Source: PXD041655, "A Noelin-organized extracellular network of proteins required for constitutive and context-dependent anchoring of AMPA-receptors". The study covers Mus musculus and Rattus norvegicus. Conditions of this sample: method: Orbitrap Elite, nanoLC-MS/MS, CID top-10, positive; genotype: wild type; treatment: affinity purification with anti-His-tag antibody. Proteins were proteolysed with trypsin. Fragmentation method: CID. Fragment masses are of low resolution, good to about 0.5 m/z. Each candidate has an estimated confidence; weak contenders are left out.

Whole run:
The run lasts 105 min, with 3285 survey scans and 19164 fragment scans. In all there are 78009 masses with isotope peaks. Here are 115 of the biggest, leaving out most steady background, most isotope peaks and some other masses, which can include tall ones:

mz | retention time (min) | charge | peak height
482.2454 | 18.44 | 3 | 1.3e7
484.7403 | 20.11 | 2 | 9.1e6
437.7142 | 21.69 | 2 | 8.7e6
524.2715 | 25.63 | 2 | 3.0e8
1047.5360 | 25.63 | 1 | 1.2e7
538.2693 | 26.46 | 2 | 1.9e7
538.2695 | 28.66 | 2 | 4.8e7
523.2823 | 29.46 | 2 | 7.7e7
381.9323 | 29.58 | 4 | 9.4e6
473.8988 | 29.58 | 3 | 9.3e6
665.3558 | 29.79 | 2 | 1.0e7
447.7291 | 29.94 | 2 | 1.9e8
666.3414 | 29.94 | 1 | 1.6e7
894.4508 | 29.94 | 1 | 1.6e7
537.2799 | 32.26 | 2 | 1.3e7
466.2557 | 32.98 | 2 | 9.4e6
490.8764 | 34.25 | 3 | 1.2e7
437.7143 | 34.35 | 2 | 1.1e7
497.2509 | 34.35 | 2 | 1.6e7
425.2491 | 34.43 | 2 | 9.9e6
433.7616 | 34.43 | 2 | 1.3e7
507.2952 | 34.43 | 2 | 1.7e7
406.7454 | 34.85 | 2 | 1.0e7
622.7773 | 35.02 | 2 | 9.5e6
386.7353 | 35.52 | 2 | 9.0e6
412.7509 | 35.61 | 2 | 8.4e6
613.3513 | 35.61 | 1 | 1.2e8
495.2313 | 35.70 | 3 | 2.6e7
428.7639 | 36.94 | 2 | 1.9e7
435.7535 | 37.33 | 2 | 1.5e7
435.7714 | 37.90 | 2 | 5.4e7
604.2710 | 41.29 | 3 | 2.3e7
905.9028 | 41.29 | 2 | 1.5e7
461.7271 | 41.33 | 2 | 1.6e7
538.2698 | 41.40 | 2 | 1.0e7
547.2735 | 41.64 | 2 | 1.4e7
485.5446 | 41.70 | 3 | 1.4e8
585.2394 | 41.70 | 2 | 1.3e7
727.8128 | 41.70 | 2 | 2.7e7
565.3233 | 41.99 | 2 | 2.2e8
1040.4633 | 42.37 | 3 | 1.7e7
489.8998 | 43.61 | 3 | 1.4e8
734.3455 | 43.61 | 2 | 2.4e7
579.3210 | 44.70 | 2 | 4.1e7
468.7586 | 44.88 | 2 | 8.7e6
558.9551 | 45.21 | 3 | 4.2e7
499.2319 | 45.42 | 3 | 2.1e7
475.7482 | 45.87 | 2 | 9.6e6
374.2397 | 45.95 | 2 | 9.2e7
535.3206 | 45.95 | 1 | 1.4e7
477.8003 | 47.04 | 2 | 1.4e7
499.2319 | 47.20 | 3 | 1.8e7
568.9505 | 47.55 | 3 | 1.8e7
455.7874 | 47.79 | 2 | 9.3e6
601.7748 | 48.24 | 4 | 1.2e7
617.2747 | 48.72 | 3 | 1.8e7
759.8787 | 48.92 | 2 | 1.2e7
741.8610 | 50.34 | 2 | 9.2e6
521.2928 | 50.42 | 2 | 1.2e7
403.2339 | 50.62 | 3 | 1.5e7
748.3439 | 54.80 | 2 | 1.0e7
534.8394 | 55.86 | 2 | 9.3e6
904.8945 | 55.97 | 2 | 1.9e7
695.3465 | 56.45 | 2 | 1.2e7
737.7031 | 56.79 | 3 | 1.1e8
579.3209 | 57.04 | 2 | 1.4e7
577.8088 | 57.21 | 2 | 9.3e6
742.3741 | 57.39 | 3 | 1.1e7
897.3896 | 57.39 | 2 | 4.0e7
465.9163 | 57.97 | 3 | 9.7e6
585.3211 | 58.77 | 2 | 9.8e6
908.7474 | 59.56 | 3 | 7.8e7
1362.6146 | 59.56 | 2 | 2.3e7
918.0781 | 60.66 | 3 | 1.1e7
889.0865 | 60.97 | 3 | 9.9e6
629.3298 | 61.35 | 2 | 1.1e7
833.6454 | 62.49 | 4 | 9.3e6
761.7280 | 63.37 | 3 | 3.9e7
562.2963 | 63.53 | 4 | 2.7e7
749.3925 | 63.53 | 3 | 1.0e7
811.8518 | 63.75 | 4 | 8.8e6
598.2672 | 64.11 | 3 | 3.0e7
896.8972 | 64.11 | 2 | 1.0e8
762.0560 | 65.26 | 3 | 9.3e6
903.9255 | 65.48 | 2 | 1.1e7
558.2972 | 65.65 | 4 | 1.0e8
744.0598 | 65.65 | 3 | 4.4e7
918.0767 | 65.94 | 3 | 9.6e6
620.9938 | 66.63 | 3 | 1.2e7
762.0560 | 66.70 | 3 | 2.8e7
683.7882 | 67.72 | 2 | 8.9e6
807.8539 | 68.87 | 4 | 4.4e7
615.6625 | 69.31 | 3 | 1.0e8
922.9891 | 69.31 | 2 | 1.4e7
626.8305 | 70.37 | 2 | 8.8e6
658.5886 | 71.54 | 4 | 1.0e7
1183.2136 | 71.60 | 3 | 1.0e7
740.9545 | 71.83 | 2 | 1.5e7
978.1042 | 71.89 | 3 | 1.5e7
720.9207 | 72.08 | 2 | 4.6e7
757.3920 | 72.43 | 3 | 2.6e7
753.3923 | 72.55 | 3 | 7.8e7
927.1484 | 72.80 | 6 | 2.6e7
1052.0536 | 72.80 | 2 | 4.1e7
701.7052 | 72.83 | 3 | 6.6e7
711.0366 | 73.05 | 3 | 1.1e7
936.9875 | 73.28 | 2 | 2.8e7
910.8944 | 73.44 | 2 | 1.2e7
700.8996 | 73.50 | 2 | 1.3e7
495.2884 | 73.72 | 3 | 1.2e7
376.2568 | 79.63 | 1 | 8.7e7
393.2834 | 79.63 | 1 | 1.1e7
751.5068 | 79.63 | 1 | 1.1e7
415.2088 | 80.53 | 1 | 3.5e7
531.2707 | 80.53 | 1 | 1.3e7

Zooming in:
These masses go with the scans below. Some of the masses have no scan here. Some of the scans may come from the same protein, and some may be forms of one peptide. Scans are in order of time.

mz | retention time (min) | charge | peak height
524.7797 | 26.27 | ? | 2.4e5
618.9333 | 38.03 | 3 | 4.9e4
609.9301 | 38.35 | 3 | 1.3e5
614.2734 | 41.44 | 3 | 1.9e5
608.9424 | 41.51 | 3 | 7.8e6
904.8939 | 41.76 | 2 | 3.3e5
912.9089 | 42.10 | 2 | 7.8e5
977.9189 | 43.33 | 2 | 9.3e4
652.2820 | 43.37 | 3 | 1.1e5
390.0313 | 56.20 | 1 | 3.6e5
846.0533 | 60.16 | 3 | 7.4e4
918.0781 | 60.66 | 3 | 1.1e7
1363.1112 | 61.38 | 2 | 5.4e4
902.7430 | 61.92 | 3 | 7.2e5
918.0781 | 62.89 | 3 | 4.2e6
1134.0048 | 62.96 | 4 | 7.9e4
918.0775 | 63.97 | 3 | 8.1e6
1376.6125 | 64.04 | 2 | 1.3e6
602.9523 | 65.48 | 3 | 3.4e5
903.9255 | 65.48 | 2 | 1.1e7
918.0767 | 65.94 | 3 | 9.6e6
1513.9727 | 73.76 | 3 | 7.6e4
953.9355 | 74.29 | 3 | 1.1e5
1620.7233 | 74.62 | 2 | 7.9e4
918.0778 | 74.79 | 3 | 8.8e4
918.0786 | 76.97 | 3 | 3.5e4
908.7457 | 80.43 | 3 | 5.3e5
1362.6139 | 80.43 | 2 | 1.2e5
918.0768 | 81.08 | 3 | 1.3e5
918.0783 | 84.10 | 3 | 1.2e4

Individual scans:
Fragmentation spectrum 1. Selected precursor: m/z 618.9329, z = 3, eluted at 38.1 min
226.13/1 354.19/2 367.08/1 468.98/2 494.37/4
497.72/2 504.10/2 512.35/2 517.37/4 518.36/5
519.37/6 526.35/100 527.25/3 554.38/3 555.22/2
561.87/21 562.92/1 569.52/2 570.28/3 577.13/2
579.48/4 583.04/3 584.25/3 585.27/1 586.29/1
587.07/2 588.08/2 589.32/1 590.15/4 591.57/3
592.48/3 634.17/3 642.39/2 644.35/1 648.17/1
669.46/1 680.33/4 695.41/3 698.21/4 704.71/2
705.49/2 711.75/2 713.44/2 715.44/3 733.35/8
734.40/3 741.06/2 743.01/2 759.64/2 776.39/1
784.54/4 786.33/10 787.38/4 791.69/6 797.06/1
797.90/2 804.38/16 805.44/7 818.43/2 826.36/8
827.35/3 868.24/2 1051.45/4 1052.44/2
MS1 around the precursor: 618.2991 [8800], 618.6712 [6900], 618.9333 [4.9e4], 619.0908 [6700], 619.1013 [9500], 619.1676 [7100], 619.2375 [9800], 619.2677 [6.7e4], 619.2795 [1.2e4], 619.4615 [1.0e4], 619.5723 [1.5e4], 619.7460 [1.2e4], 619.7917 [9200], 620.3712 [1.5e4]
Fragment matches:
m/z 698.21: y5
m/z 826.36: y6
m/z 1051.45: y8
m/z 526.35: y8²⁺
m/z 561.87: y9²⁺
m/z 634.17: b5
m/z 733.35: b6
m/z 804.38: b7
m/z 579.48: b10²⁺
m/z 680.33: y5-H2O
m/z 786.33: b7-H2O
m/z 570.28: b10-H2O²⁺
m/z 734.40: b6 13C
m/z 787.38: b7-H2O 13C
m/z 805.44: b7 13C
m/z 827.35: y6 13C
m/z 1052.44: y8 13C
Sequence: C[+57.0215]IC[+57.0215]TVVAPQQT[+27.9949]M[+15.9949]C[+57.0215]SR
Certainty: likely
Also possible: C[+57.0215]IC[+57.0215]TVVAPQQTM[+15.9949]C[+57.0215]S[+27.9949]R (long shot)

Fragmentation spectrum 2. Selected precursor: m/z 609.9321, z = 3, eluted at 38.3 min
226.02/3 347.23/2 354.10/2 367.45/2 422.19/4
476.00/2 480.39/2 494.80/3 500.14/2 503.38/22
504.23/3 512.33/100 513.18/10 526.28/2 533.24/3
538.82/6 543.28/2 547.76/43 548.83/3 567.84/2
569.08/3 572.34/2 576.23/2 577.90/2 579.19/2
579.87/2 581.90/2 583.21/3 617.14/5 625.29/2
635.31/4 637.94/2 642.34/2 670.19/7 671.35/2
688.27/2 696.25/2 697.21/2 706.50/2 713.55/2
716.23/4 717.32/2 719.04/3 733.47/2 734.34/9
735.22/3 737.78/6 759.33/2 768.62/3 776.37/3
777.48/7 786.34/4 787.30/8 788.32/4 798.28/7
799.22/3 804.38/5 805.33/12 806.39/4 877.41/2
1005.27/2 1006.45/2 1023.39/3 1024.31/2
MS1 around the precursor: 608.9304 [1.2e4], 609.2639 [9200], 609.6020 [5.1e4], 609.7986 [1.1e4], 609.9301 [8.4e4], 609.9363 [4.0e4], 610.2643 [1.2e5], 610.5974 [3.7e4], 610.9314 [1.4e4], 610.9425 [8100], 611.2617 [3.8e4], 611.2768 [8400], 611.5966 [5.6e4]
Fragment matches: none
Sequence: no confident match

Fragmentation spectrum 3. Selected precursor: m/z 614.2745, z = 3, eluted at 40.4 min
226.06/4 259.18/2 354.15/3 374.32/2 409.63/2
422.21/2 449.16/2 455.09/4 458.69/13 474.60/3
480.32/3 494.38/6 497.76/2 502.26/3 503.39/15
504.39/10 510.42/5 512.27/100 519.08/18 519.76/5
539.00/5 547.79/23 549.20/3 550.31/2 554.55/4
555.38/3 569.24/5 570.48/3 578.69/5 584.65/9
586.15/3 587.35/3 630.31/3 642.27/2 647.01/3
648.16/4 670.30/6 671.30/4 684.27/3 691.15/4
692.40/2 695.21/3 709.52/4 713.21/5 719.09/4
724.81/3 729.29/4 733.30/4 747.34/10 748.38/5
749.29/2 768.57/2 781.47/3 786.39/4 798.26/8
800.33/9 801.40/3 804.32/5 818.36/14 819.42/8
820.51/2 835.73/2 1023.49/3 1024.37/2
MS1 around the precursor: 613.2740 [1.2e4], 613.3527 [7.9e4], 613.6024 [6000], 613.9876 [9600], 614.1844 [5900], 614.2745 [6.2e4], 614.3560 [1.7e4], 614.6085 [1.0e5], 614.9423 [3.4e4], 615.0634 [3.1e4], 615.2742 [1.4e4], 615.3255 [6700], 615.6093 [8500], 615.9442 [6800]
Fragment matches:
m/z 422.21: y3
m/z 569.24: y4
m/z 670.30: y5
m/z 798.26: y6
m/z 1023.49: y8
m/z 512.27: y8²⁺
m/z 547.79: y9²⁺
m/z 549.20: b4
m/z 747.34: b6
m/z 818.36: b7
m/z 458.69: b8²⁺
m/z 503.39: y8-H2O²⁺
m/z 729.29: b6-H2O
m/z 800.33: b7-H2O
m/z 748.38: b6 13C
m/z 801.40: b7-H2O 13C
m/z 819.42: b7 13C
m/z 1024.37: y8 13C
Sequence: C[+71.0371]IC[+57.0215]TVVAPQQTM[+15.9949]C[+57.0215]SR
Certainty: likely

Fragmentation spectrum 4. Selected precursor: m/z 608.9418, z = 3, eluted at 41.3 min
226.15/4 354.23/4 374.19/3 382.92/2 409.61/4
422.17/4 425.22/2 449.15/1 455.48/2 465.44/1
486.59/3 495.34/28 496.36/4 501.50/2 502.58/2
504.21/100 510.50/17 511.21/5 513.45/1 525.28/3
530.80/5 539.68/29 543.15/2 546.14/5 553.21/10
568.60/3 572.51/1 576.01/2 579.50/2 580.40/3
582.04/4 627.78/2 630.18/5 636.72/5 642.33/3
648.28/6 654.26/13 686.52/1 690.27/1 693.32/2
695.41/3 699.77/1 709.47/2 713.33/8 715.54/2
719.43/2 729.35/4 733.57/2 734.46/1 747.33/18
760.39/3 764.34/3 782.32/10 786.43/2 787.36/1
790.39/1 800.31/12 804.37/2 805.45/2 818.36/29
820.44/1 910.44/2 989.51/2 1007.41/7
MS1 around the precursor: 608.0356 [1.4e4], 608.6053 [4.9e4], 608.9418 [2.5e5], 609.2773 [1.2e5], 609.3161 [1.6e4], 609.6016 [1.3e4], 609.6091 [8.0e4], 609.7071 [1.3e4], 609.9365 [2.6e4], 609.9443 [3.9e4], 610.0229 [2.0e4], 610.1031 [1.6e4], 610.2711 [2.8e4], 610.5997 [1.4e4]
Fragment matches:
m/z 422.17: y3
m/z 553.21: y4
m/z 654.26: y5
m/z 782.32: y6
m/z 1007.41: y8
m/z 504.21: y8²⁺
m/z 539.68: y9²⁺
m/z 648.28: b5
m/z 747.33: b6
m/z 818.36: b7
m/z 764.34: y6-H2O
m/z 495.34: y8-H2O²⁺
m/z 729.35: b6-H2O
m/z 800.31: b7-H2O
m/z 693.32: b12-H2O²⁺
Sequence: C[+57.0215]IC[+71.0371]TVVAPQQTMC[+57.0215]SR
Certainty: likely

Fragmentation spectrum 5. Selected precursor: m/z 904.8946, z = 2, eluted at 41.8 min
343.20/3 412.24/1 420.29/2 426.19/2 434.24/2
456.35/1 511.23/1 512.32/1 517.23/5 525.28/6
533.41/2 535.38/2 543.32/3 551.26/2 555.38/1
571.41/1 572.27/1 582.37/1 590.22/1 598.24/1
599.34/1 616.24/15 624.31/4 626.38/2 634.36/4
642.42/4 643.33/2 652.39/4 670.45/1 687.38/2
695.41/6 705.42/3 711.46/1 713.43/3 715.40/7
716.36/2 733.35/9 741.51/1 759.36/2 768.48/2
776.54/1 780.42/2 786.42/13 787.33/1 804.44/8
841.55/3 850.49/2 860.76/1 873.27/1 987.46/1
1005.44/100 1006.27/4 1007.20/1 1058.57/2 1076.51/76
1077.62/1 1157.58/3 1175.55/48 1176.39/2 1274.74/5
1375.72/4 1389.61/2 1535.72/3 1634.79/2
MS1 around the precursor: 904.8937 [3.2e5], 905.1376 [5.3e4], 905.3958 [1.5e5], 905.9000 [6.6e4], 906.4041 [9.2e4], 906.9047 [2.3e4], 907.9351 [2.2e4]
Fragment matches:
m/z 551.26: y4
m/z 652.39: y5
m/z 1005.44: y8
m/z 1076.51: y9
m/z 1175.55: y10
m/z 1274.74: y11
m/z 1375.72: y12
m/z 1535.72: y13
m/z 768.48: y13²⁺
m/z 434.24: b3
m/z 535.38: b4
m/z 634.36: b5
m/z 733.35: b6
m/z 804.44: b7
m/z 1058.57: y9-H2O
m/z 517.23: b4-H2O
m/z 616.24: b5-H2O
m/z 715.40: b6-H2O
m/z 786.42: b7-H2O
m/z 705.42: a6
m/z 716.36: b6-H2O 13C
m/z 787.33: b7-H2O 13C
m/z 1006.27: y8 13C
m/z 1077.62: y9 13C
m/z 1176.39: y10 13C
Sequence: C[+57.0215]IC[+57.0215]TVVAPQQTM[+15.9949]C[+57.0215]S[-18.0106]R
Certainty: likely
Also possible: C[+57.0215]IC[+57.0215]TVVAPQQT[-18.0106]M[+15.9949]C[+57.0215]SR (long shot)

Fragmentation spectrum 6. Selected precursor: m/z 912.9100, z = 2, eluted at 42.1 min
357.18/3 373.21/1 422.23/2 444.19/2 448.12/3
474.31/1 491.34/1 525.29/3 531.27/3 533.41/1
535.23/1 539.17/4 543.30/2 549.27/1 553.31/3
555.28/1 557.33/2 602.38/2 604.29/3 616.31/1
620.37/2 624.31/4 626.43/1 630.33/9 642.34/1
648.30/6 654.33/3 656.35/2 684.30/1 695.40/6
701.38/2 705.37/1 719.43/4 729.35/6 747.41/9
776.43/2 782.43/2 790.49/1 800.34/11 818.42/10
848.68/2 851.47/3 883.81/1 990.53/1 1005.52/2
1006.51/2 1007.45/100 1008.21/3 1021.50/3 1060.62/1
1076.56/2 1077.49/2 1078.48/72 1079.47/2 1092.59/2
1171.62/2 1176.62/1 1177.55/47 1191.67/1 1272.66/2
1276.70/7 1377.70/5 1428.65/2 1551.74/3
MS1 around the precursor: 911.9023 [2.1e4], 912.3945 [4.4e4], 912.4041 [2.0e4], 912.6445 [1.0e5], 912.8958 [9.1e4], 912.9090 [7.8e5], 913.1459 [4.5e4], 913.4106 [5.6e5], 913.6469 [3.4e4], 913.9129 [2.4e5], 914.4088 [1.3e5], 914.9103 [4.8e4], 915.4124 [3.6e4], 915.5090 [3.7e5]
Fragment matches:
m/z 422.23: y3
m/z 553.31: y4
m/z 654.33: y5
m/z 1007.45: y8
m/z 1078.48: y9
m/z 1177.55: y10
m/z 1276.70: y11
m/z 1377.70: y12
m/z 1551.74: y13
m/z 776.43: y13²⁺
m/z 448.12: b3
m/z 648.30: b5
m/z 747.41: b6
m/z 818.42: b7
m/z 1171.62: b10
m/z 1272.66: b11
m/z 531.27: b4-H2O
m/z 630.33: b5-H2O
m/z 729.35: b6-H2O
m/z 800.34: b7-H2O
m/z 719.43: a6
m/z 1079.47: y9 13C
Sequence: C[+57.0215]IC[+71.0371]TVVAPQQTMC[+57.0215]SR
Certainty: very likely

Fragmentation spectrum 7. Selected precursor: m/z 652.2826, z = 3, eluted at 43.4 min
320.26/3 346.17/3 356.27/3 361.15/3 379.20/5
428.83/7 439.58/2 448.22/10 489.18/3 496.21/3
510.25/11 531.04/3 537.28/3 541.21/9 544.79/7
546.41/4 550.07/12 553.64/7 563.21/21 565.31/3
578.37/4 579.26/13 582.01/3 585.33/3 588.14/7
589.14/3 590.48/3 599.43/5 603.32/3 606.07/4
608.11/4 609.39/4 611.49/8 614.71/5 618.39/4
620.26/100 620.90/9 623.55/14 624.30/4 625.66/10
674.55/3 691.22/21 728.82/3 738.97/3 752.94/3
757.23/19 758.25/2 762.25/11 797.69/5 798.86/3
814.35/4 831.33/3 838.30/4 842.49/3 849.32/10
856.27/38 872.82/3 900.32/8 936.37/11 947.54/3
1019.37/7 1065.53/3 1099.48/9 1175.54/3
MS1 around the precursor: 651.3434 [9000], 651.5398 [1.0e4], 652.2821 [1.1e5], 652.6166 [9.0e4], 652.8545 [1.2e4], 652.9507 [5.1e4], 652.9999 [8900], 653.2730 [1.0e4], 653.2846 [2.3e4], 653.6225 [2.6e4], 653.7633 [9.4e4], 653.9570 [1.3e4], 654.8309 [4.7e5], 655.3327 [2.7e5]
Fragment matches:
m/z 361.15: y3
m/z 448.22: y4
m/z 563.21: y5
m/z 691.22: y6
m/z 762.25: y7
m/z 849.32: y8
m/z 936.37: y9
m/z 1099.48: y10
m/z 550.07: y10²⁺
m/z 757.23: b6
m/z 856.27: b7
m/z 1019.37: b8
m/z 510.25: b8²⁺
m/z 553.64: b9²⁺
m/z 831.33: y8-H2O
m/z 541.21: y10-H2O²⁺
m/z 838.30: b7-H2O
m/z 758.25: b6 13C
Sequence: PEESWQVYSSAQDSEGR
Certainty: near certain

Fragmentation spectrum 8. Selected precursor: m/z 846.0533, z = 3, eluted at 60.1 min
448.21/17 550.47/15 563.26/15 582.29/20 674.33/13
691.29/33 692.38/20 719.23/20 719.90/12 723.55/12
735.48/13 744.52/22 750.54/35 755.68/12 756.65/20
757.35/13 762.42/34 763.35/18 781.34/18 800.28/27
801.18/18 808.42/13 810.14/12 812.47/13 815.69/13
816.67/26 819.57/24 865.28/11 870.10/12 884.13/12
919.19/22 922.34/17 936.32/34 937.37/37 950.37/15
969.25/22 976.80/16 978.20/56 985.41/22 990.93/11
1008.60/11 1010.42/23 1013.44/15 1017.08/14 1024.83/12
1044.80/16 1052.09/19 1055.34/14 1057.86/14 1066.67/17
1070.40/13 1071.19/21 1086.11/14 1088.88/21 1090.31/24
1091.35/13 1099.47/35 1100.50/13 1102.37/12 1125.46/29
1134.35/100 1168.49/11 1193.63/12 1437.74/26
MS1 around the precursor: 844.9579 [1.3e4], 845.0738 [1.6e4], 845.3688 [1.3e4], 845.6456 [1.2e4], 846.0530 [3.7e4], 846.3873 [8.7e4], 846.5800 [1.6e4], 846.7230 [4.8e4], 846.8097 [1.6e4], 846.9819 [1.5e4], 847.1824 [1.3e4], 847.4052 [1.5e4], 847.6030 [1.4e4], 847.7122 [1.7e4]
Relative to scan 7, the neutral mass is about 581.31 Da heavier. The peaks in common include that scan's y4, y5, y6, y7, y9, y10 and y10²⁺. Shifted by that mass: that scan's b7 to 1437.74 (b13 here).
Fragment matches:
m/z 448.21: y4
m/z 563.26: y5
m/z 691.29: y6
m/z 762.42: y7
m/z 936.32: y9
m/z 1099.47: y10
m/z 550.47: y10²⁺
m/z 800.28: y14²⁺
m/z 865.28: y15²⁺
m/z 978.20: y17²⁺
m/z 1134.35: y20²⁺
m/z 582.29: b6
m/z 808.42: b8
m/z 937.37: b9
m/z 1437.74: b13
m/z 1088.88: b20²⁺
m/z 674.33: y6-NH3
m/z 763.35: y7 13C
m/z 1100.50: y10 13C
Sequence: GVLPTNPEESWQVYSSAQDSEGR
Certainty: near certain

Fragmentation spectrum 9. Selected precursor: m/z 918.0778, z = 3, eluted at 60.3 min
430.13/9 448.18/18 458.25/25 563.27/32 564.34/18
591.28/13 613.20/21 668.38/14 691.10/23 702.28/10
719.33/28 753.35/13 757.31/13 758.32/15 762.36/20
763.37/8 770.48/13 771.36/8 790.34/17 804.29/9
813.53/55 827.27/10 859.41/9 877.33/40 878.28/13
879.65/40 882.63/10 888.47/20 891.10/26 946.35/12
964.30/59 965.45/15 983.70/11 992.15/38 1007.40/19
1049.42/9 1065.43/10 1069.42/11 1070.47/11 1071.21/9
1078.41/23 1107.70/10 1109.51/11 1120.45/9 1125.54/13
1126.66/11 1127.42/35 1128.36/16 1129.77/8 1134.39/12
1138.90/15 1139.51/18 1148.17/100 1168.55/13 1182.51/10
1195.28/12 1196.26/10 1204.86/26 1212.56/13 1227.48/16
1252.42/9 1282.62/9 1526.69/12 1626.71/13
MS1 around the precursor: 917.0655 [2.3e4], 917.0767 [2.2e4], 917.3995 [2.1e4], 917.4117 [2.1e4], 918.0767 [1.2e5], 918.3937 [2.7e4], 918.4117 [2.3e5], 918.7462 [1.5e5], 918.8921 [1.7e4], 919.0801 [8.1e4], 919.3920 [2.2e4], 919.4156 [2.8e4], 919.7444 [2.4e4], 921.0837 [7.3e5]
Fragment matches:
m/z 591.28: y5
m/z 719.33: y6
m/z 790.34: y7
m/z 877.33: y8
m/z 964.30: y9
m/z 1127.42: y10
m/z 992.15: y17²⁺
m/z 1049.42: y18²⁺
m/z 1148.17: y20²⁺
m/z 1204.86: y21²⁺
m/z 1282.62: y23²⁺
m/z 458.25: b5
m/z 770.48: b8
m/z 1125.54: b11
m/z 563.27: b11²⁺
m/z 1212.56: b12
m/z 1526.69: b14
m/z 813.53: b15²⁺
m/z 702.28: y6-NH3
m/z 946.35: y9-H2O
m/z 753.35: b8-NH3
m/z 1138.90: b21²⁺ or y20-H2O²⁺
m/z 771.36: b8 13C
m/z 878.28: y8 13C
m/z 965.45: y9 13C
m/z 1126.66: b11 13C
m/z 1128.36: y10 13C
Sequence: STGVLPTNPEESWQVYSSAQDS[+27.9949]EGR
Certainty: likely
Also possible: STGVLPTNPEESWQVYSS[+27.9949]AQDSEGR (long shot)

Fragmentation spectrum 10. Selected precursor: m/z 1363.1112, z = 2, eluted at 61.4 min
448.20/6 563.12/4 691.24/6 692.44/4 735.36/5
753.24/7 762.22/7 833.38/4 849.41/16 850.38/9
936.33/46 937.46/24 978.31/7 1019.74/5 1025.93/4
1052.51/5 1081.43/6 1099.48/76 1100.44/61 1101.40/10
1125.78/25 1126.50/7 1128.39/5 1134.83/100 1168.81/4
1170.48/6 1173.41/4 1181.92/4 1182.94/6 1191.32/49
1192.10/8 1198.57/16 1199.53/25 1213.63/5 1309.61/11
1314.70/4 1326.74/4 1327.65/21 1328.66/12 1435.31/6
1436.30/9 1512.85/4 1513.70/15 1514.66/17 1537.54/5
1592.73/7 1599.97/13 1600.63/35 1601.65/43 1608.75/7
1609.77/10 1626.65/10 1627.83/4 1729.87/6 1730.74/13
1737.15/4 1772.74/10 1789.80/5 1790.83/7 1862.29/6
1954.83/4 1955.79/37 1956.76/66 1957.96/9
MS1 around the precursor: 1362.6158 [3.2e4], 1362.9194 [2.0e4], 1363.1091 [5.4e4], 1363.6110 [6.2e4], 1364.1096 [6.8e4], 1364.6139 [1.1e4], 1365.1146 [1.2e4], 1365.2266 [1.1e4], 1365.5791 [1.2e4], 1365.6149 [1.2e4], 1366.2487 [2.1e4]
Against scan 8, this peptide measures about 189.07 Da heavier. The peaks in common include that scan's y4, y5, y6, y7, y9, y10 and y20²⁺. Shifted by that mass: that scan's b13 to 1626.65 (b15 here).
Fragment matches:
m/z 448.20: y4
m/z 563.12: y5
m/z 691.24: y6
m/z 762.22: y7
m/z 849.41: y8
m/z 936.33: y9
m/z 1099.48: y10
m/z 1198.57: y11
m/z 1327.65: y12
m/z 1513.70: y13
m/z 1600.63: y14
m/z 1729.87: y15
m/z 1955.79: y17
m/z 1134.83: y20²⁺
m/z 1191.32: y21²⁺
m/z 1626.65: b15
m/z 1789.80: b16
m/z 1081.43: y10-H2O
m/z 1309.61: y12-H2O
m/z 753.24: b8-NH3
m/z 1608.75: b15-H2O
m/z 1609.77: b15-NH3
m/z 1772.74: b16-NH3
m/z 1125.78: b11 or y20-H2O²⁺
m/z 937.46: y9 13C
m/z 1100.44: y10 13C
m/z 1328.66: y12 13C
m/z 1514.66: y13 13C
m/z 1601.65: y14 13C
m/z 1627.83: b15 13C
Sequence: STGVLPTNPEESWQ[+0.9840]VYSSAQDSEGR
Certainty: very likely

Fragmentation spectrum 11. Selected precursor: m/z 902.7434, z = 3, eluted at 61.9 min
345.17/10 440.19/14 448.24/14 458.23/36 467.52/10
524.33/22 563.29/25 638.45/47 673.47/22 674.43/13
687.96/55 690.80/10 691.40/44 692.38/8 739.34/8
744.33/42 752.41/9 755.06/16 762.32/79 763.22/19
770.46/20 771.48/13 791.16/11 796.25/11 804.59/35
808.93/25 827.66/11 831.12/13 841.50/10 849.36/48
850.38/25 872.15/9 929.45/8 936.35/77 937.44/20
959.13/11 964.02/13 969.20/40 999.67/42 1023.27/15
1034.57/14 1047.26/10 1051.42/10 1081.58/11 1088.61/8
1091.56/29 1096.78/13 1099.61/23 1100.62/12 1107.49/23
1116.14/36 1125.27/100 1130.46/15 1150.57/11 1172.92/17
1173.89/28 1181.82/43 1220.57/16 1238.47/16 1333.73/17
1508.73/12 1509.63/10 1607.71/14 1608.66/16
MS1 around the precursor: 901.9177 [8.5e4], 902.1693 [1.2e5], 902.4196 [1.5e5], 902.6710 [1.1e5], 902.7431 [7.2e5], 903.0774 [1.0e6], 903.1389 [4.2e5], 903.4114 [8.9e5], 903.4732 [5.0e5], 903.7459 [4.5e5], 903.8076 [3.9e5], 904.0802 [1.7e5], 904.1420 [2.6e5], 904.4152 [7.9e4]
Fragment matches:
m/z 448.24: y4
m/z 563.29: y5
m/z 762.32: y7
m/z 849.36: y8
m/z 936.35: y9
m/z 969.20: y17²⁺
m/z 1125.27: y20²⁺
m/z 1181.82: y21²⁺
m/z 345.17: b4
m/z 458.23: b5
m/z 770.46: b8
m/z 1107.49: b11
m/z 690.80: b13²⁺
m/z 1508.73: b14
m/z 755.06: b14²⁺
m/z 1607.71: b15
m/z 804.59: b15²⁺
m/z 929.45: b17²⁺
m/z 1130.46: b21²⁺
m/z 744.33: y7-H2O
m/z 1116.14: y20-H2O²⁺
m/z 440.19: b5-H2O
m/z 752.41: b8-H2O
m/z 964.02: b18-H2O²⁺
m/z 999.67: b19-H2O²⁺
m/z 763.22: y7 13C
m/z 937.44: y9 13C
m/z 1509.63: b14 13C
m/z 1608.66: b15 13C
Sequence: STGVLPTNPEE[-18.0106]SWQVYSSAQDSEGR
Certainty: long shot
Also possible: STGVLPTNPE[-18.0106]ESWQVYSSAQDSEGR (long shot); STGVLPTNPEES[-18.0106]WQVYSSAQDSEGR (long shot)

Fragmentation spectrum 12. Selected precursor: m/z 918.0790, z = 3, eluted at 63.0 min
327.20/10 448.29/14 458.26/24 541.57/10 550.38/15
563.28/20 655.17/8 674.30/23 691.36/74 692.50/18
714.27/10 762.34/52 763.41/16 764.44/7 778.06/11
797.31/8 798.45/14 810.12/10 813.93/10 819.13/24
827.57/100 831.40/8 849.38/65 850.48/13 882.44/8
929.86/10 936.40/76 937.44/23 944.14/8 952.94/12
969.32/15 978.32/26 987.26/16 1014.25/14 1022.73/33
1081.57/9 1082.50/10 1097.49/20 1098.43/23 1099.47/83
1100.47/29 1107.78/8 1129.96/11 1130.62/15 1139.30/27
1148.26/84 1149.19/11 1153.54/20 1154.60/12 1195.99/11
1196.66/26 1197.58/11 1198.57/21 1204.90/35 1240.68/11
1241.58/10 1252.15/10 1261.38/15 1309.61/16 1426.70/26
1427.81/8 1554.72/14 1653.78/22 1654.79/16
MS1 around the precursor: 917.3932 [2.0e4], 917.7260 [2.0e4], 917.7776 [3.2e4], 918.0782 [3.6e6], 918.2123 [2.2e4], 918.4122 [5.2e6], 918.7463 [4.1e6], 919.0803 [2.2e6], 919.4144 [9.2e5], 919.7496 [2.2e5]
Against scan 10, the neutral mass is about 27.01 Da heavier. Recurring here: that scan's y4, y5, y6, y7, y8, y9, y10 and y11. Moved by the same mass, divided by the ion's charge: that scan's b15 to 1653.78, y20²⁺ to 1148.26, y21²⁺ to 1204.90.
Fragment matches:
m/z 448.29: y4
m/z 563.28: y5
m/z 691.36: y6
m/z 762.34: y7
m/z 849.38: y8
m/z 936.40: y9
m/z 1099.47: y10
m/z 550.38: y10²⁺
m/z 1198.57: y11
m/z 929.86: y16²⁺
m/z 978.32: y17²⁺
m/z 1148.26: y20²⁺
m/z 1204.90: y21²⁺
m/z 458.26: b5
m/z 798.45: b8
m/z 1153.54: b11
m/z 1240.68: b12
m/z 1426.70: b13
m/z 714.27: b13²⁺
m/z 1554.72: b14
m/z 778.06: b14²⁺
m/z 1653.78: b15
m/z 827.57: b15²⁺
m/z 1196.66: b22²⁺
m/z 1261.38: b23²⁺
m/z 674.30: y6-NH3
m/z 831.40: y8-H2O
m/z 1082.50: y10-NH3
m/z 1309.61: y12-NH3
m/z 327.20: b4-H2O
m/z 1022.73: b19-H2O²⁺
m/z 1252.15: b23-H2O²⁺
m/z 692.50: y6 13C
m/z 763.41: y7 13C
m/z 850.48: y8 13C
m/z 937.44: y9 13C
m/z 1100.47: y10 13C
m/z 1154.60: b11 13C
m/z 1241.58: b12 13C
m/z 1427.81: b13 13C
m/z 1654.79: b15 13C
Sequence: STGVLPT[+27.9949]NPEESWQVYSSAQDSEGR
Certainty: likely
Also possible: STGVLPTNPEES[+27.9949]WQVYSSAQDSEGR (long shot)

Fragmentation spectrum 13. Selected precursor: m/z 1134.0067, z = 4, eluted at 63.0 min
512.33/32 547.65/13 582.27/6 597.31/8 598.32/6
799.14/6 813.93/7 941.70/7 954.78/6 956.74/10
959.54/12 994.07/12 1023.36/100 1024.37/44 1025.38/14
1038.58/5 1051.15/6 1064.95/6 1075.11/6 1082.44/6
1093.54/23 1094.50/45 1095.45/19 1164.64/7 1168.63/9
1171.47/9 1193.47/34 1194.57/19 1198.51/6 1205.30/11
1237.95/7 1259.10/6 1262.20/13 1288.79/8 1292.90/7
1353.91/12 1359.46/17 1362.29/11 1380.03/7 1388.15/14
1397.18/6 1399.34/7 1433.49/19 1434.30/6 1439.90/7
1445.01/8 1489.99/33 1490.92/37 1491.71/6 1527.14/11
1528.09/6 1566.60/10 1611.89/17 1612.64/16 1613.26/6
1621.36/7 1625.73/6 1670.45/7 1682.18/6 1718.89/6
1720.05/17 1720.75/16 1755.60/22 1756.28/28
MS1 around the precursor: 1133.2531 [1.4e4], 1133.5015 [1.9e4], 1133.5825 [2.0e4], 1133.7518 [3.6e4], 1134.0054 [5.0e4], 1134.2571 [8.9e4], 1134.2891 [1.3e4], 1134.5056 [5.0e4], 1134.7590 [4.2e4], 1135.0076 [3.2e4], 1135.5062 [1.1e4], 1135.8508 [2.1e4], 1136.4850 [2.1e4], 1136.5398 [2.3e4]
Fragment matches:
m/z 1023.36: y8
m/z 512.33: y8²⁺
m/z 1094.50: y9
m/z 547.65: y9²⁺
m/z 1193.47: y10
m/z 597.31: y10²⁺
m/z 1625.73: b15
m/z 1353.91: b25²⁺
m/z 1433.49: b26²⁺
m/z 1489.99: b27²⁺
m/z 1670.45: b30²⁺
m/z 1720.05: b31²⁺
m/z 1755.60: b32²⁺
m/z 1237.95: b23-H2O²⁺
m/z 1611.89: b29-H2O²⁺
m/z 1024.37: y8 13C
m/z 1095.45: y9 13C
m/z 1194.57: y10 13C
Sequence: STGVLPTNPEESWQVYSSAQDSEGRC[+57.0215]IC[+57.0215]TVVAPQQTM[+15.9949]C[+57.0215]SR selected as M+1
Certainty: toss-up
Also possible: STGVLPTNPEESWQVYSSAQDSEGR[+0.9840]C[+57.0215]IC[+57.0215]TVVAPQQTM[+15.9949]C[+57.0215]SR (long shot)

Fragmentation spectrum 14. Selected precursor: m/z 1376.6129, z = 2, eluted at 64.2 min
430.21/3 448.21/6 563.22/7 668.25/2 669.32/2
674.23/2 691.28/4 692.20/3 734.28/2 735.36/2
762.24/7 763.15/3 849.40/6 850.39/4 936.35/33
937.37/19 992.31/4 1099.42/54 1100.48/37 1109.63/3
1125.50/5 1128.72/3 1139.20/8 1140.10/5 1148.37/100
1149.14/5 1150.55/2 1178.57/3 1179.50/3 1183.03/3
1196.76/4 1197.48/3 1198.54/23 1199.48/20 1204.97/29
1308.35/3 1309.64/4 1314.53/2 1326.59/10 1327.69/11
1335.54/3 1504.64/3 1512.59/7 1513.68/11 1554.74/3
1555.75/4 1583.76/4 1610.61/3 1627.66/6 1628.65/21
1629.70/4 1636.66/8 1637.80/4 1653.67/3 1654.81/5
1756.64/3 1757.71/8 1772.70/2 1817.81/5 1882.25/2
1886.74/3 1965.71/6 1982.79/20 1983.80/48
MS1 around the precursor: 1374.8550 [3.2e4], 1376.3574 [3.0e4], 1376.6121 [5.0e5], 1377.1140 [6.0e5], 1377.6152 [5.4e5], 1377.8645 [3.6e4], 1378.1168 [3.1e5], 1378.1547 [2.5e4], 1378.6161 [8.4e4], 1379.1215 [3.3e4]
Against scan 10, the neutral mass is about 27.00 Da heavier. Shared peaks include that scan's y4, y5, y6, y7, y9, y10 and y11. Shifted by that mass, divided by the ion's charge: that scan's b15 to 1653.67, y14 to 1627.66, y15 to 1756.64, y17 to 1982.79, y20²⁺ to 1148.37.
Fragment matches:
m/z 448.21: y4
m/z 563.22: y5
m/z 691.28: y6
m/z 762.24: y7
m/z 936.35: y9
m/z 1099.42: y10
m/z 1198.54: y11
m/z 1326.59: y12
m/z 1512.59: y13
m/z 1627.66: y14
m/z 1756.64: y15
m/z 1982.79: y17
m/z 1148.37: y20²⁺
m/z 1204.97: y21²⁺
m/z 1125.50: b11
m/z 1554.74: b14
m/z 1653.67: b15
m/z 674.23: y6-NH3
m/z 1610.61: y14-NH3
m/z 1965.71: y17-NH3
m/z 1636.66: b15-NH3
m/z 1886.74: b17-NH3
m/z 763.15: y7 13C
m/z 937.37: y9 13C
m/z 1100.48: y10 13C
m/z 1199.48: y11 13C
m/z 1555.75: b14 13C
m/z 1637.80: b15-NH3 13C
Sequence: STGVLPTNPEES[+27.9949]WQVYSSAQDSEGR
Certainty: very likely

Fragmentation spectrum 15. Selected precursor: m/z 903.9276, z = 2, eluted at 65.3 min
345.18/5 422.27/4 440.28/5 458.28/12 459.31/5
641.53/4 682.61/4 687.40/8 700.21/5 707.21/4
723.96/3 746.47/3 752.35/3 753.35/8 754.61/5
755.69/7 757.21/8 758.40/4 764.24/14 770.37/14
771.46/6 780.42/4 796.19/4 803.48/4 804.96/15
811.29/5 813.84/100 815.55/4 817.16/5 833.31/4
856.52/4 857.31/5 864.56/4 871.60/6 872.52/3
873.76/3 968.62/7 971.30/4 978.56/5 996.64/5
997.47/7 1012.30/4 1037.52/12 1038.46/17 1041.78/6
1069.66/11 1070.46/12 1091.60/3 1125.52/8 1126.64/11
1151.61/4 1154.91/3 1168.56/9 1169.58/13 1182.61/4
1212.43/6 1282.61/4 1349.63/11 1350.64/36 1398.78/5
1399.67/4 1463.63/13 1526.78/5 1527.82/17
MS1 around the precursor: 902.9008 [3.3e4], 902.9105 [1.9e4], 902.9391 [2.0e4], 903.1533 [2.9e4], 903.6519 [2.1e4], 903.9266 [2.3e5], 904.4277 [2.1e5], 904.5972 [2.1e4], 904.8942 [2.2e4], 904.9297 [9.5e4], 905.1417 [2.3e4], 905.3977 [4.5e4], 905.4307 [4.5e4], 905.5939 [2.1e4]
Relative to scan 14, this peptide measures about 945.37 Da lighter. The peaks in common include that scan's b11. Shifted by that mass: that scan's y15 to 811.29 (y6 here), y17 to 1037.52 (y8 here).
Fragment matches:
m/z 811.29: y6
m/z 1037.52: y8
m/z 1151.61: y9
m/z 1349.63: y11
m/z 345.18: b4
m/z 458.28: b5
m/z 770.37: b8
m/z 996.64: b10
m/z 1125.52: b11
m/z 1212.43: b12
m/z 1398.78: b13
m/z 1526.78: b14
m/z 440.28: b5-H2O
m/z 752.35: b8-H2O
m/z 753.35: b8-NH3
m/z 978.56: b10-H2O
m/z 459.31: b5 13C
m/z 771.46: b8 13C
m/z 1399.67: b13 13C
Sequence: STGVLPTNPEESWQVY
Certainty: near certain

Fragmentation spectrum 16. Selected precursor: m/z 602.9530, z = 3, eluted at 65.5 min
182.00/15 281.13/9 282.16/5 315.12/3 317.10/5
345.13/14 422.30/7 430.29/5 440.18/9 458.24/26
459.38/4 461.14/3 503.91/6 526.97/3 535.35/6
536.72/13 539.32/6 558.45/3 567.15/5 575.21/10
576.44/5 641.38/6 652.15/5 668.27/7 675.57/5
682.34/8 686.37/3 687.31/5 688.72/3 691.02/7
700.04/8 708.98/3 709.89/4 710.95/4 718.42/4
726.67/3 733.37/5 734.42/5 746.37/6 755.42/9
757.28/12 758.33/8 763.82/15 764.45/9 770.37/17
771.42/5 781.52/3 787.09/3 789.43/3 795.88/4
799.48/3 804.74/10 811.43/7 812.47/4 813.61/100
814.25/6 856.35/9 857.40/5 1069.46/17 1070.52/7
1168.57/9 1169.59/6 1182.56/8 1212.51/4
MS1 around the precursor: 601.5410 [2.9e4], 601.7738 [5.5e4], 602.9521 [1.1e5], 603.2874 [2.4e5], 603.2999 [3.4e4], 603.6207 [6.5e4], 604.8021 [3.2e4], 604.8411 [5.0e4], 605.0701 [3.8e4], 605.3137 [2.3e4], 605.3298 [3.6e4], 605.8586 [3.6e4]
Same neutral mass as scan 15, in a different charge state and at about the same time. Shared peaks include scan 15's b4, b5, b8, b12 and y6.
Fragment matches:
m/z 182.00: y1
m/z 281.13: y2
m/z 682.34: y5
m/z 811.43: y6
m/z 345.13: b4
m/z 458.24: b5
m/z 770.37: b8
m/z 1212.51: b12
m/z 763.82: b14²⁺
m/z 813.61: b15²⁺
m/z 440.18: b5-H2O
m/z 459.38: b5 13C
m/z 771.42: b8 13C
m/z 812.47: y6 13C
Sequence: STGVLPTNPEESWQVY
Certainty: near certain

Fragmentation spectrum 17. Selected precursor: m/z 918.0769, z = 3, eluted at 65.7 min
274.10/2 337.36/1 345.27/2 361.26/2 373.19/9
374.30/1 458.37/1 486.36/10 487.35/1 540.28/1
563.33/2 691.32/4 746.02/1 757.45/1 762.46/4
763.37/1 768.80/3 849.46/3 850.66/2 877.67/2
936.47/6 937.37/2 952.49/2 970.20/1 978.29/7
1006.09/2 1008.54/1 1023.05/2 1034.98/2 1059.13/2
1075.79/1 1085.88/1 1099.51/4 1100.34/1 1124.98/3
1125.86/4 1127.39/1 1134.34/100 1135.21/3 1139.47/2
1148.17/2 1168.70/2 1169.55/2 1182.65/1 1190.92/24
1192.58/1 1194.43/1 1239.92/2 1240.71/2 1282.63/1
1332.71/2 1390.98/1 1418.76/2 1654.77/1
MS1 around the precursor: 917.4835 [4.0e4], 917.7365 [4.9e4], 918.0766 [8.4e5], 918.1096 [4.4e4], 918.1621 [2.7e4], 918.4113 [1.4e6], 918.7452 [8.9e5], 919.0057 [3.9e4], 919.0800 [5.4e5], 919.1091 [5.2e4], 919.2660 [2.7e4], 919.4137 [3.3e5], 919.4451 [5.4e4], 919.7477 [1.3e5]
The same neutral mass as scan 14, at another charge. A modification may sit on another residue here, which would move the fragments between the two sites. The peaks in common include scan 14's y6, y7, y9 and y10.
Fragment matches:
m/z 361.26: y3
m/z 691.32: y6
m/z 762.46: y7
m/z 849.46: y8
m/z 936.47: y9
m/z 1099.51: y10
m/z 978.29: y17²⁺
m/z 1034.98: y18²⁺
m/z 1134.34: y20²⁺
m/z 1190.92: y21²⁺
m/z 373.19: b4
m/z 486.36: b5
m/z 1240.71: b12
m/z 1124.98: y20-H2O²⁺
m/z 768.80: b14-H2O²⁺
m/z 374.30: b4 13C
m/z 487.35: b5 13C
m/z 763.37: y7 13C
m/z 937.37: y9 13C
m/z 1100.34: y10 13C
Sequence: [+27.9949]-STGVLPTNPEESWQVYSSAQDSEGR
Certainty: toss-up
Also possible: S[+27.9949]TGVLPTNPEESWQVYSSAQDSEGR (long shot); ST[+27.9949]GVLPTNPEESWQVYSSAQDSEGR (long shot)

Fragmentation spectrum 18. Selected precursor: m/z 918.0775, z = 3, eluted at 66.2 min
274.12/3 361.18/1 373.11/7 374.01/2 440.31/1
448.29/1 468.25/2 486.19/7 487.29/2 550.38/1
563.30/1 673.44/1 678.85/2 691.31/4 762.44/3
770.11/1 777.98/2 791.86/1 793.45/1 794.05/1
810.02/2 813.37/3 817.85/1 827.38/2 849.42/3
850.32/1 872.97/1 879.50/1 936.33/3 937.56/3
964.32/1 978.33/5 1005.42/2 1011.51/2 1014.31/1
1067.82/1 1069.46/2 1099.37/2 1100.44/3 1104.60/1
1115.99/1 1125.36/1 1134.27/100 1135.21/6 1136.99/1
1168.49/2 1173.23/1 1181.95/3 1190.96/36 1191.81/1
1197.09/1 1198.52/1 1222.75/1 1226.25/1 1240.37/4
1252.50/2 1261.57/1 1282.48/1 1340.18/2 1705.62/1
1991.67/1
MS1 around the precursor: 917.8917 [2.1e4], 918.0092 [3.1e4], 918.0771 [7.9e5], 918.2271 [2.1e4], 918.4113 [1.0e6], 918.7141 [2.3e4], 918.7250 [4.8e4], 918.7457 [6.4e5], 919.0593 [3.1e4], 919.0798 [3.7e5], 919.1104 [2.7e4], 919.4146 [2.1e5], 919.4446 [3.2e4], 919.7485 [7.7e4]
Same neutral mass as scan 14, at another charge, but 2 min later. A modification may sit on another residue here, which would move the fragments between the two sites. Recurring here: that scan's y6, y7, y9 and y10.
Fragment matches:
m/z 691.31: y6
m/z 762.44: y7
m/z 849.42: y8
m/z 936.33: y9
m/z 1099.37: y10
m/z 978.33: y17²⁺
m/z 1134.27: y20²⁺
m/z 1190.96: y21²⁺
m/z 274.12: b3
m/z 373.11: b4
m/z 486.19: b5
m/z 827.38: b15²⁺
m/z 468.25: b5-H2O
m/z 374.01: b4 13C
m/z 487.29: b5 13C
m/z 850.32: y8 13C
Sequence: [+27.9949]-STGVLPTNPEESWQVYSSAQDSEGR
Certainty: toss-up
Also possible: S[+27.9949]TGVLPTNPEESWQVYSSAQDSEGR (long shot); ST[+27.9949]GVLPTNPEESWQVYSSAQDSEGR (long shot)

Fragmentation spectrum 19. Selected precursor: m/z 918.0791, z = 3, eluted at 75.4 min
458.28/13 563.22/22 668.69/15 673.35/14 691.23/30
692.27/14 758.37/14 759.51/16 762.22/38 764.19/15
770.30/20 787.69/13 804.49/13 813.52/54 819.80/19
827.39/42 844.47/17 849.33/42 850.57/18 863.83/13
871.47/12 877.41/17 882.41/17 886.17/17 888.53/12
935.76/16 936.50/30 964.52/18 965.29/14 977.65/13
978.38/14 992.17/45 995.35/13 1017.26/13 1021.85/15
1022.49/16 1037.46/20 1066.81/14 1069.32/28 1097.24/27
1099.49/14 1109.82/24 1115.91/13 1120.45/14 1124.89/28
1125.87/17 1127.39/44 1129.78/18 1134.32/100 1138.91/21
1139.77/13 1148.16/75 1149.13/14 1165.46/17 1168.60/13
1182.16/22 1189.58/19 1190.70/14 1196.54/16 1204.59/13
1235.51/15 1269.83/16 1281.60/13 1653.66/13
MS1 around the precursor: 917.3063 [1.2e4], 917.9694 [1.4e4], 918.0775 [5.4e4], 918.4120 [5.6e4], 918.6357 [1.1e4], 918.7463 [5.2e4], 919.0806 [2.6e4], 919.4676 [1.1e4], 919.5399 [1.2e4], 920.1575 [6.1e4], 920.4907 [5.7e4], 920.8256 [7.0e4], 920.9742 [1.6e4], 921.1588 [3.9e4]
Fragment matches:
m/z 563.22: y5
m/z 691.23: y6
m/z 762.22: y7
m/z 849.33: y8
m/z 1127.39: y10
m/z 992.17: y17²⁺
m/z 1099.49: y19²⁺
m/z 1148.16: y20²⁺
m/z 1204.59: y21²⁺
m/z 458.28: b5
m/z 770.30: b8
m/z 813.52: b15²⁺
m/z 1196.54: b22²⁺
m/z 978.38: b10-H2O
m/z 804.49: b15-H2O²⁺
m/z 1022.49: b19-H2O²⁺
m/z 692.27: y6 13C
Sequence: STGVLPTNPEESWQVYS[+27.9949]SAQDSEGR
Certainty: long shot
Also possible: STGVLPTNPEESWQVYSS[+27.9949]AQDSEGR (long shot)

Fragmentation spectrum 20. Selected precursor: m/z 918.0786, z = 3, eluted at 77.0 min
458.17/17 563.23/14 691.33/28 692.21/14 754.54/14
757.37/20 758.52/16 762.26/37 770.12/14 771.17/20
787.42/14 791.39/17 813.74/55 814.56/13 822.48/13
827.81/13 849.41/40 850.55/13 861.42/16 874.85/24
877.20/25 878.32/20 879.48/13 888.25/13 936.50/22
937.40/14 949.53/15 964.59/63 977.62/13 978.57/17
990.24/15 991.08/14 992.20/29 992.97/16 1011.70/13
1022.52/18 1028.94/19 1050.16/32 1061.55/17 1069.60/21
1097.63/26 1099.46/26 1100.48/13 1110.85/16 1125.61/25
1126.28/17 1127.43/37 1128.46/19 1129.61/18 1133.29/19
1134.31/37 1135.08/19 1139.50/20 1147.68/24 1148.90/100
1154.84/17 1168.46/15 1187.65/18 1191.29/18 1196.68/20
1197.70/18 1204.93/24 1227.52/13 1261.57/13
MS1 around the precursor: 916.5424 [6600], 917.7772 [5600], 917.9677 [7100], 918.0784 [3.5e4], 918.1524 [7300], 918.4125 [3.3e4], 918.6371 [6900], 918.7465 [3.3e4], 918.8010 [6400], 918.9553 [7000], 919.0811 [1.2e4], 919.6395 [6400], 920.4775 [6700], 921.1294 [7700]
Fragment matches: none
Sequence: unassigned

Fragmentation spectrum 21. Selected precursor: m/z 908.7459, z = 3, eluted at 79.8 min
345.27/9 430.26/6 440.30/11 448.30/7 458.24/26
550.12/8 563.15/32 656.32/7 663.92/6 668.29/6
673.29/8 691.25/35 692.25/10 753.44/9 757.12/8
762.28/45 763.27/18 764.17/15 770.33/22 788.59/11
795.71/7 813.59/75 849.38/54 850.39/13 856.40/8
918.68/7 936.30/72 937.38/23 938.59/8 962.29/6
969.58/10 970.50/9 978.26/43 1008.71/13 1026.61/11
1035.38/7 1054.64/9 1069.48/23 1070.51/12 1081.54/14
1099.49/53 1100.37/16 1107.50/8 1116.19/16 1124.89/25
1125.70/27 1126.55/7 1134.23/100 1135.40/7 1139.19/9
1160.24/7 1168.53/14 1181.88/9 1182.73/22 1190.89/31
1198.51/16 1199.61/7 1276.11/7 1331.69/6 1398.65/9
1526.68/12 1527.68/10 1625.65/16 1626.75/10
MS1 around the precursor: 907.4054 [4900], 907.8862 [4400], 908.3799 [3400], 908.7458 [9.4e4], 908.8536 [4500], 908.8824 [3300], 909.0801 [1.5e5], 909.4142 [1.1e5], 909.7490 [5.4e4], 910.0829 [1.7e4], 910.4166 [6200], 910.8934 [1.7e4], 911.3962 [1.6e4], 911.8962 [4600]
Relative to scan 10, the neutral mass is about 0.99 Da lighter. The peaks in common include scan 10's y5, y6, y7, y8, y9, y10, y11 and y21²⁺.
Fragment matches:
m/z 448.30: y4
m/z 563.15: y5
m/z 691.25: y6
m/z 762.28: y7
m/z 849.38: y8
m/z 936.30: y9
m/z 1099.49: y10
m/z 550.12: y10²⁺
m/z 1198.51: y11
m/z 663.92: y12²⁺
m/z 757.12: y13²⁺
m/z 978.26: y17²⁺
m/z 1035.38: y18²⁺
m/z 1134.23: y20²⁺
m/z 1190.89: y21²⁺
m/z 345.27: b4
m/z 458.24: b5
m/z 656.32: b7
m/z 770.33: b8
m/z 1398.65: b13
m/z 1526.68: b14
m/z 1625.65: b15
m/z 813.59: b15²⁺
m/z 1081.54: b20²⁺
m/z 1139.19: b21²⁺
m/z 1182.73: b22²⁺
m/z 673.29: y6-H2O
m/z 1124.89: y20-H2O²⁺
m/z 1107.50: b11-H2O
m/z 1008.71: b19-H2O²⁺
m/z 692.25: y6 13C
m/z 763.27: y7 13C
m/z 937.38: y9 13C
m/z 1100.37: y10 13C
m/z 1199.61: y11 13C
m/z 1527.68: b14 13C
m/z 1626.75: b15 13C
Sequence: STGVLPTNPEESWQVYSSAQDSEGR
Certainty: near certain

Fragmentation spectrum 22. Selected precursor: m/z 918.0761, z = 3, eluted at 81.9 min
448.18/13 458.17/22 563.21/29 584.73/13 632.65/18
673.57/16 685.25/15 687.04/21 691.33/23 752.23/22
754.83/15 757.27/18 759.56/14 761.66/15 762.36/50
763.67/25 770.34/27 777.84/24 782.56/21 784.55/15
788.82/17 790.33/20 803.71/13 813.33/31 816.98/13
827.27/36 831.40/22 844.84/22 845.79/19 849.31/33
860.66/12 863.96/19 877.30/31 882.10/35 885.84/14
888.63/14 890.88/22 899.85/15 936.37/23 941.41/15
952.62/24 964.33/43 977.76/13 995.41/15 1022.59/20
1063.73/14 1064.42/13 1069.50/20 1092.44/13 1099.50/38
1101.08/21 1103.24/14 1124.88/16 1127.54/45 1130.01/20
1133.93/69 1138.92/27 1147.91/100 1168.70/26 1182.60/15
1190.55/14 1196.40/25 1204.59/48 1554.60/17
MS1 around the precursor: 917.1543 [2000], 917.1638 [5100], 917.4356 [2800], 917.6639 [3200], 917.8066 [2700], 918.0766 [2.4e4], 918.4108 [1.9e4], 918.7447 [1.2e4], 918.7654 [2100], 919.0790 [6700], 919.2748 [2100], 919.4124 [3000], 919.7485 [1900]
Fragment matches:
m/z 448.18: y4
m/z 563.21: y5
m/z 691.33: y6
m/z 762.36: y7
m/z 849.31: y8
m/z 936.37: y9
m/z 757.27: y13²⁺
m/z 1147.91: y20²⁺
m/z 1204.59: y21²⁺
m/z 458.17: b5
m/z 770.34: b8
m/z 1554.60: b14
m/z 777.84: b14²⁺
m/z 827.27: b15²⁺
m/z 952.62: b17²⁺
m/z 899.85: b16-H2O²⁺
m/z 1022.59: b19-H2O²⁺
m/z 1099.50: y10 or y19²⁺
Sequence: STGVLPTNPEES[+27.9949]WQVYSSAQDSEGR
Certainty: long shot
Also possible: STGVLPTNPEESWQVYS[+27.9949]SAQDSEGR (long shot); STGVLPT[+27.9949]NPEESWQVYSSAQDSEGR (long shot); STGVLPTNPEESWQVYSS[+27.9949]AQDSEGR (long shot)

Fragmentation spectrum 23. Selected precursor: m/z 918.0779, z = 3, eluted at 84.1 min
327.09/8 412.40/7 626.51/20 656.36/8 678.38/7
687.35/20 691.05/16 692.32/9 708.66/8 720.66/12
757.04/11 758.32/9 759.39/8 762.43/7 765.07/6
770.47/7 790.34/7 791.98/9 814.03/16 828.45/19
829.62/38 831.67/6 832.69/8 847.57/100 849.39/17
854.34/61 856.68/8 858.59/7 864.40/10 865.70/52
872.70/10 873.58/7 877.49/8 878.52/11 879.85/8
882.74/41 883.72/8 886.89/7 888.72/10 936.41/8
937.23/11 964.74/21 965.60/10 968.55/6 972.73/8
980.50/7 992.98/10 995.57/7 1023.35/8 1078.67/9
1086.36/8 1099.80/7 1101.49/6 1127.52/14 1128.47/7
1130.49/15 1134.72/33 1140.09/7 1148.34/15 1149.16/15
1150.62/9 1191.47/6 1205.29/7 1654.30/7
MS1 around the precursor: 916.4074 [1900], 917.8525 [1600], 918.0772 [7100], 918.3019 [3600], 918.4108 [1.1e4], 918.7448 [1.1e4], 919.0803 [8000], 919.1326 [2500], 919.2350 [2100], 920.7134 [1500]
Fragment matches: none
Sequence: unassigned

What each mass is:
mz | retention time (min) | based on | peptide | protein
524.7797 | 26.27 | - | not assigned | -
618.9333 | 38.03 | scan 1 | C[+57.0215]IC[+57.0215]TVVAPQQT[+27.9949]M[+15.9949]C[+57.0215]SR (site uncertain) | Olfm1
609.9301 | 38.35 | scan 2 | not assigned | -
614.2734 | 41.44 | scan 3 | C[+71.0371]IC[+57.0215]TVVAPQQTM[+15.9949]C[+57.0215]SR (uncertain) | Olfm1, if the peptide is right
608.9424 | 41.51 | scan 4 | C[+57.0215]IC[+71.0371]TVVAPQQTMC[+57.0215]SR (uncertain) | Olfm1, if the peptide is right
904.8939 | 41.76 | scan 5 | C[+57.0215]IC[+57.0215]TVVAPQQTM[+15.9949]C[+57.0215]S[-18.0106]R (site uncertain) | Olfm1
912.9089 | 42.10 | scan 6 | C[+57.0215]IC[+71.0371]TVVAPQQTMC[+57.0215]SR | Olfm1
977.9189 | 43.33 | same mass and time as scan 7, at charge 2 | PEESWQVYSSAQDSEGR | Olfm1
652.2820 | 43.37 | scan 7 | PEESWQVYSSAQDSEGR | Olfm1
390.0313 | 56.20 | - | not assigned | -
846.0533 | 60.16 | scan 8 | GVLPTNPEESWQVYSSAQDSEGR | Olfm1
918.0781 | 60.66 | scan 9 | STGVLPTNPEESWQVYSSAQDS[+27.9949]EGR (uncertain) | Olfm1, if the peptide is right
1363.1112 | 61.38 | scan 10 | STGVLPTNPEESWQ[+0.9840]VYSSAQDSEGR | Olfm1
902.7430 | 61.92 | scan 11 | STGVLPTNPEE[-18.0106]SWQVYSSAQDSEGR (site uncertain) | Olfm1
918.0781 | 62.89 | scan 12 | STGVLPT[+27.9949]NPEESWQVYSSAQDSEGR (site uncertain) | Olfm1
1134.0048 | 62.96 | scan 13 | STGVLPTNPEESWQVYSSAQDSEGRC[+57.0215]IC[+57.0215]TVVAPQQTM[+15.9949]C[+57.0215]SR selected as M+1 (only a guess) | Olfm1, if the peptide is right
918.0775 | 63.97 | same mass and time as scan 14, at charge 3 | STGVLPTNPEES[+27.9949]WQVYSSAQDSEGR | Olfm1
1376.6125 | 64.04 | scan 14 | STGVLPTNPEES[+27.9949]WQVYSSAQDSEGR | Olfm1
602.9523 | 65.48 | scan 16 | STGVLPTNPEESWQVY | Olfm1
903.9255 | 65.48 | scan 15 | STGVLPTNPEESWQVY | Olfm1
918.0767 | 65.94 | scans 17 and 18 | [+27.9949]-STGVLPTNPEESWQVYSSAQDSEGR (site uncertain) | Olfm1
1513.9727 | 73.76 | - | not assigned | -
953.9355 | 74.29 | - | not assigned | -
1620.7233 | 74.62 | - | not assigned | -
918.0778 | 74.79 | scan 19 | STGVLPTNPEESWQVYS[+27.9949]SAQDSEGR (only a guess) | Olfm1, if the peptide is right
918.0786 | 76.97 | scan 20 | not assigned | -
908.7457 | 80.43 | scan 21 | STGVLPTNPEESWQVYSSAQDSEGR | Olfm1
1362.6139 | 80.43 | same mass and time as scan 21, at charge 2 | STGVLPTNPEESWQVYSSAQDSEGR | Olfm1
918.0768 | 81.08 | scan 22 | STGVLPTNPEES[+27.9949]WQVYSSAQDSEGR (only a guess) | Olfm1, if the peptide is right
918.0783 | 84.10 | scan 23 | not assigned | -

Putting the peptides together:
- Scans 1, 5, 6, 7, 8, 10, 11, 12, 14, 15, 16, 17, 18 and 21: 5 peptides of Noelin (Olfm1, O88998). These scans cover residues 48-87 of its 485 residues. Scans 3, 4, 9, 13, 19 and 22 may belong here too.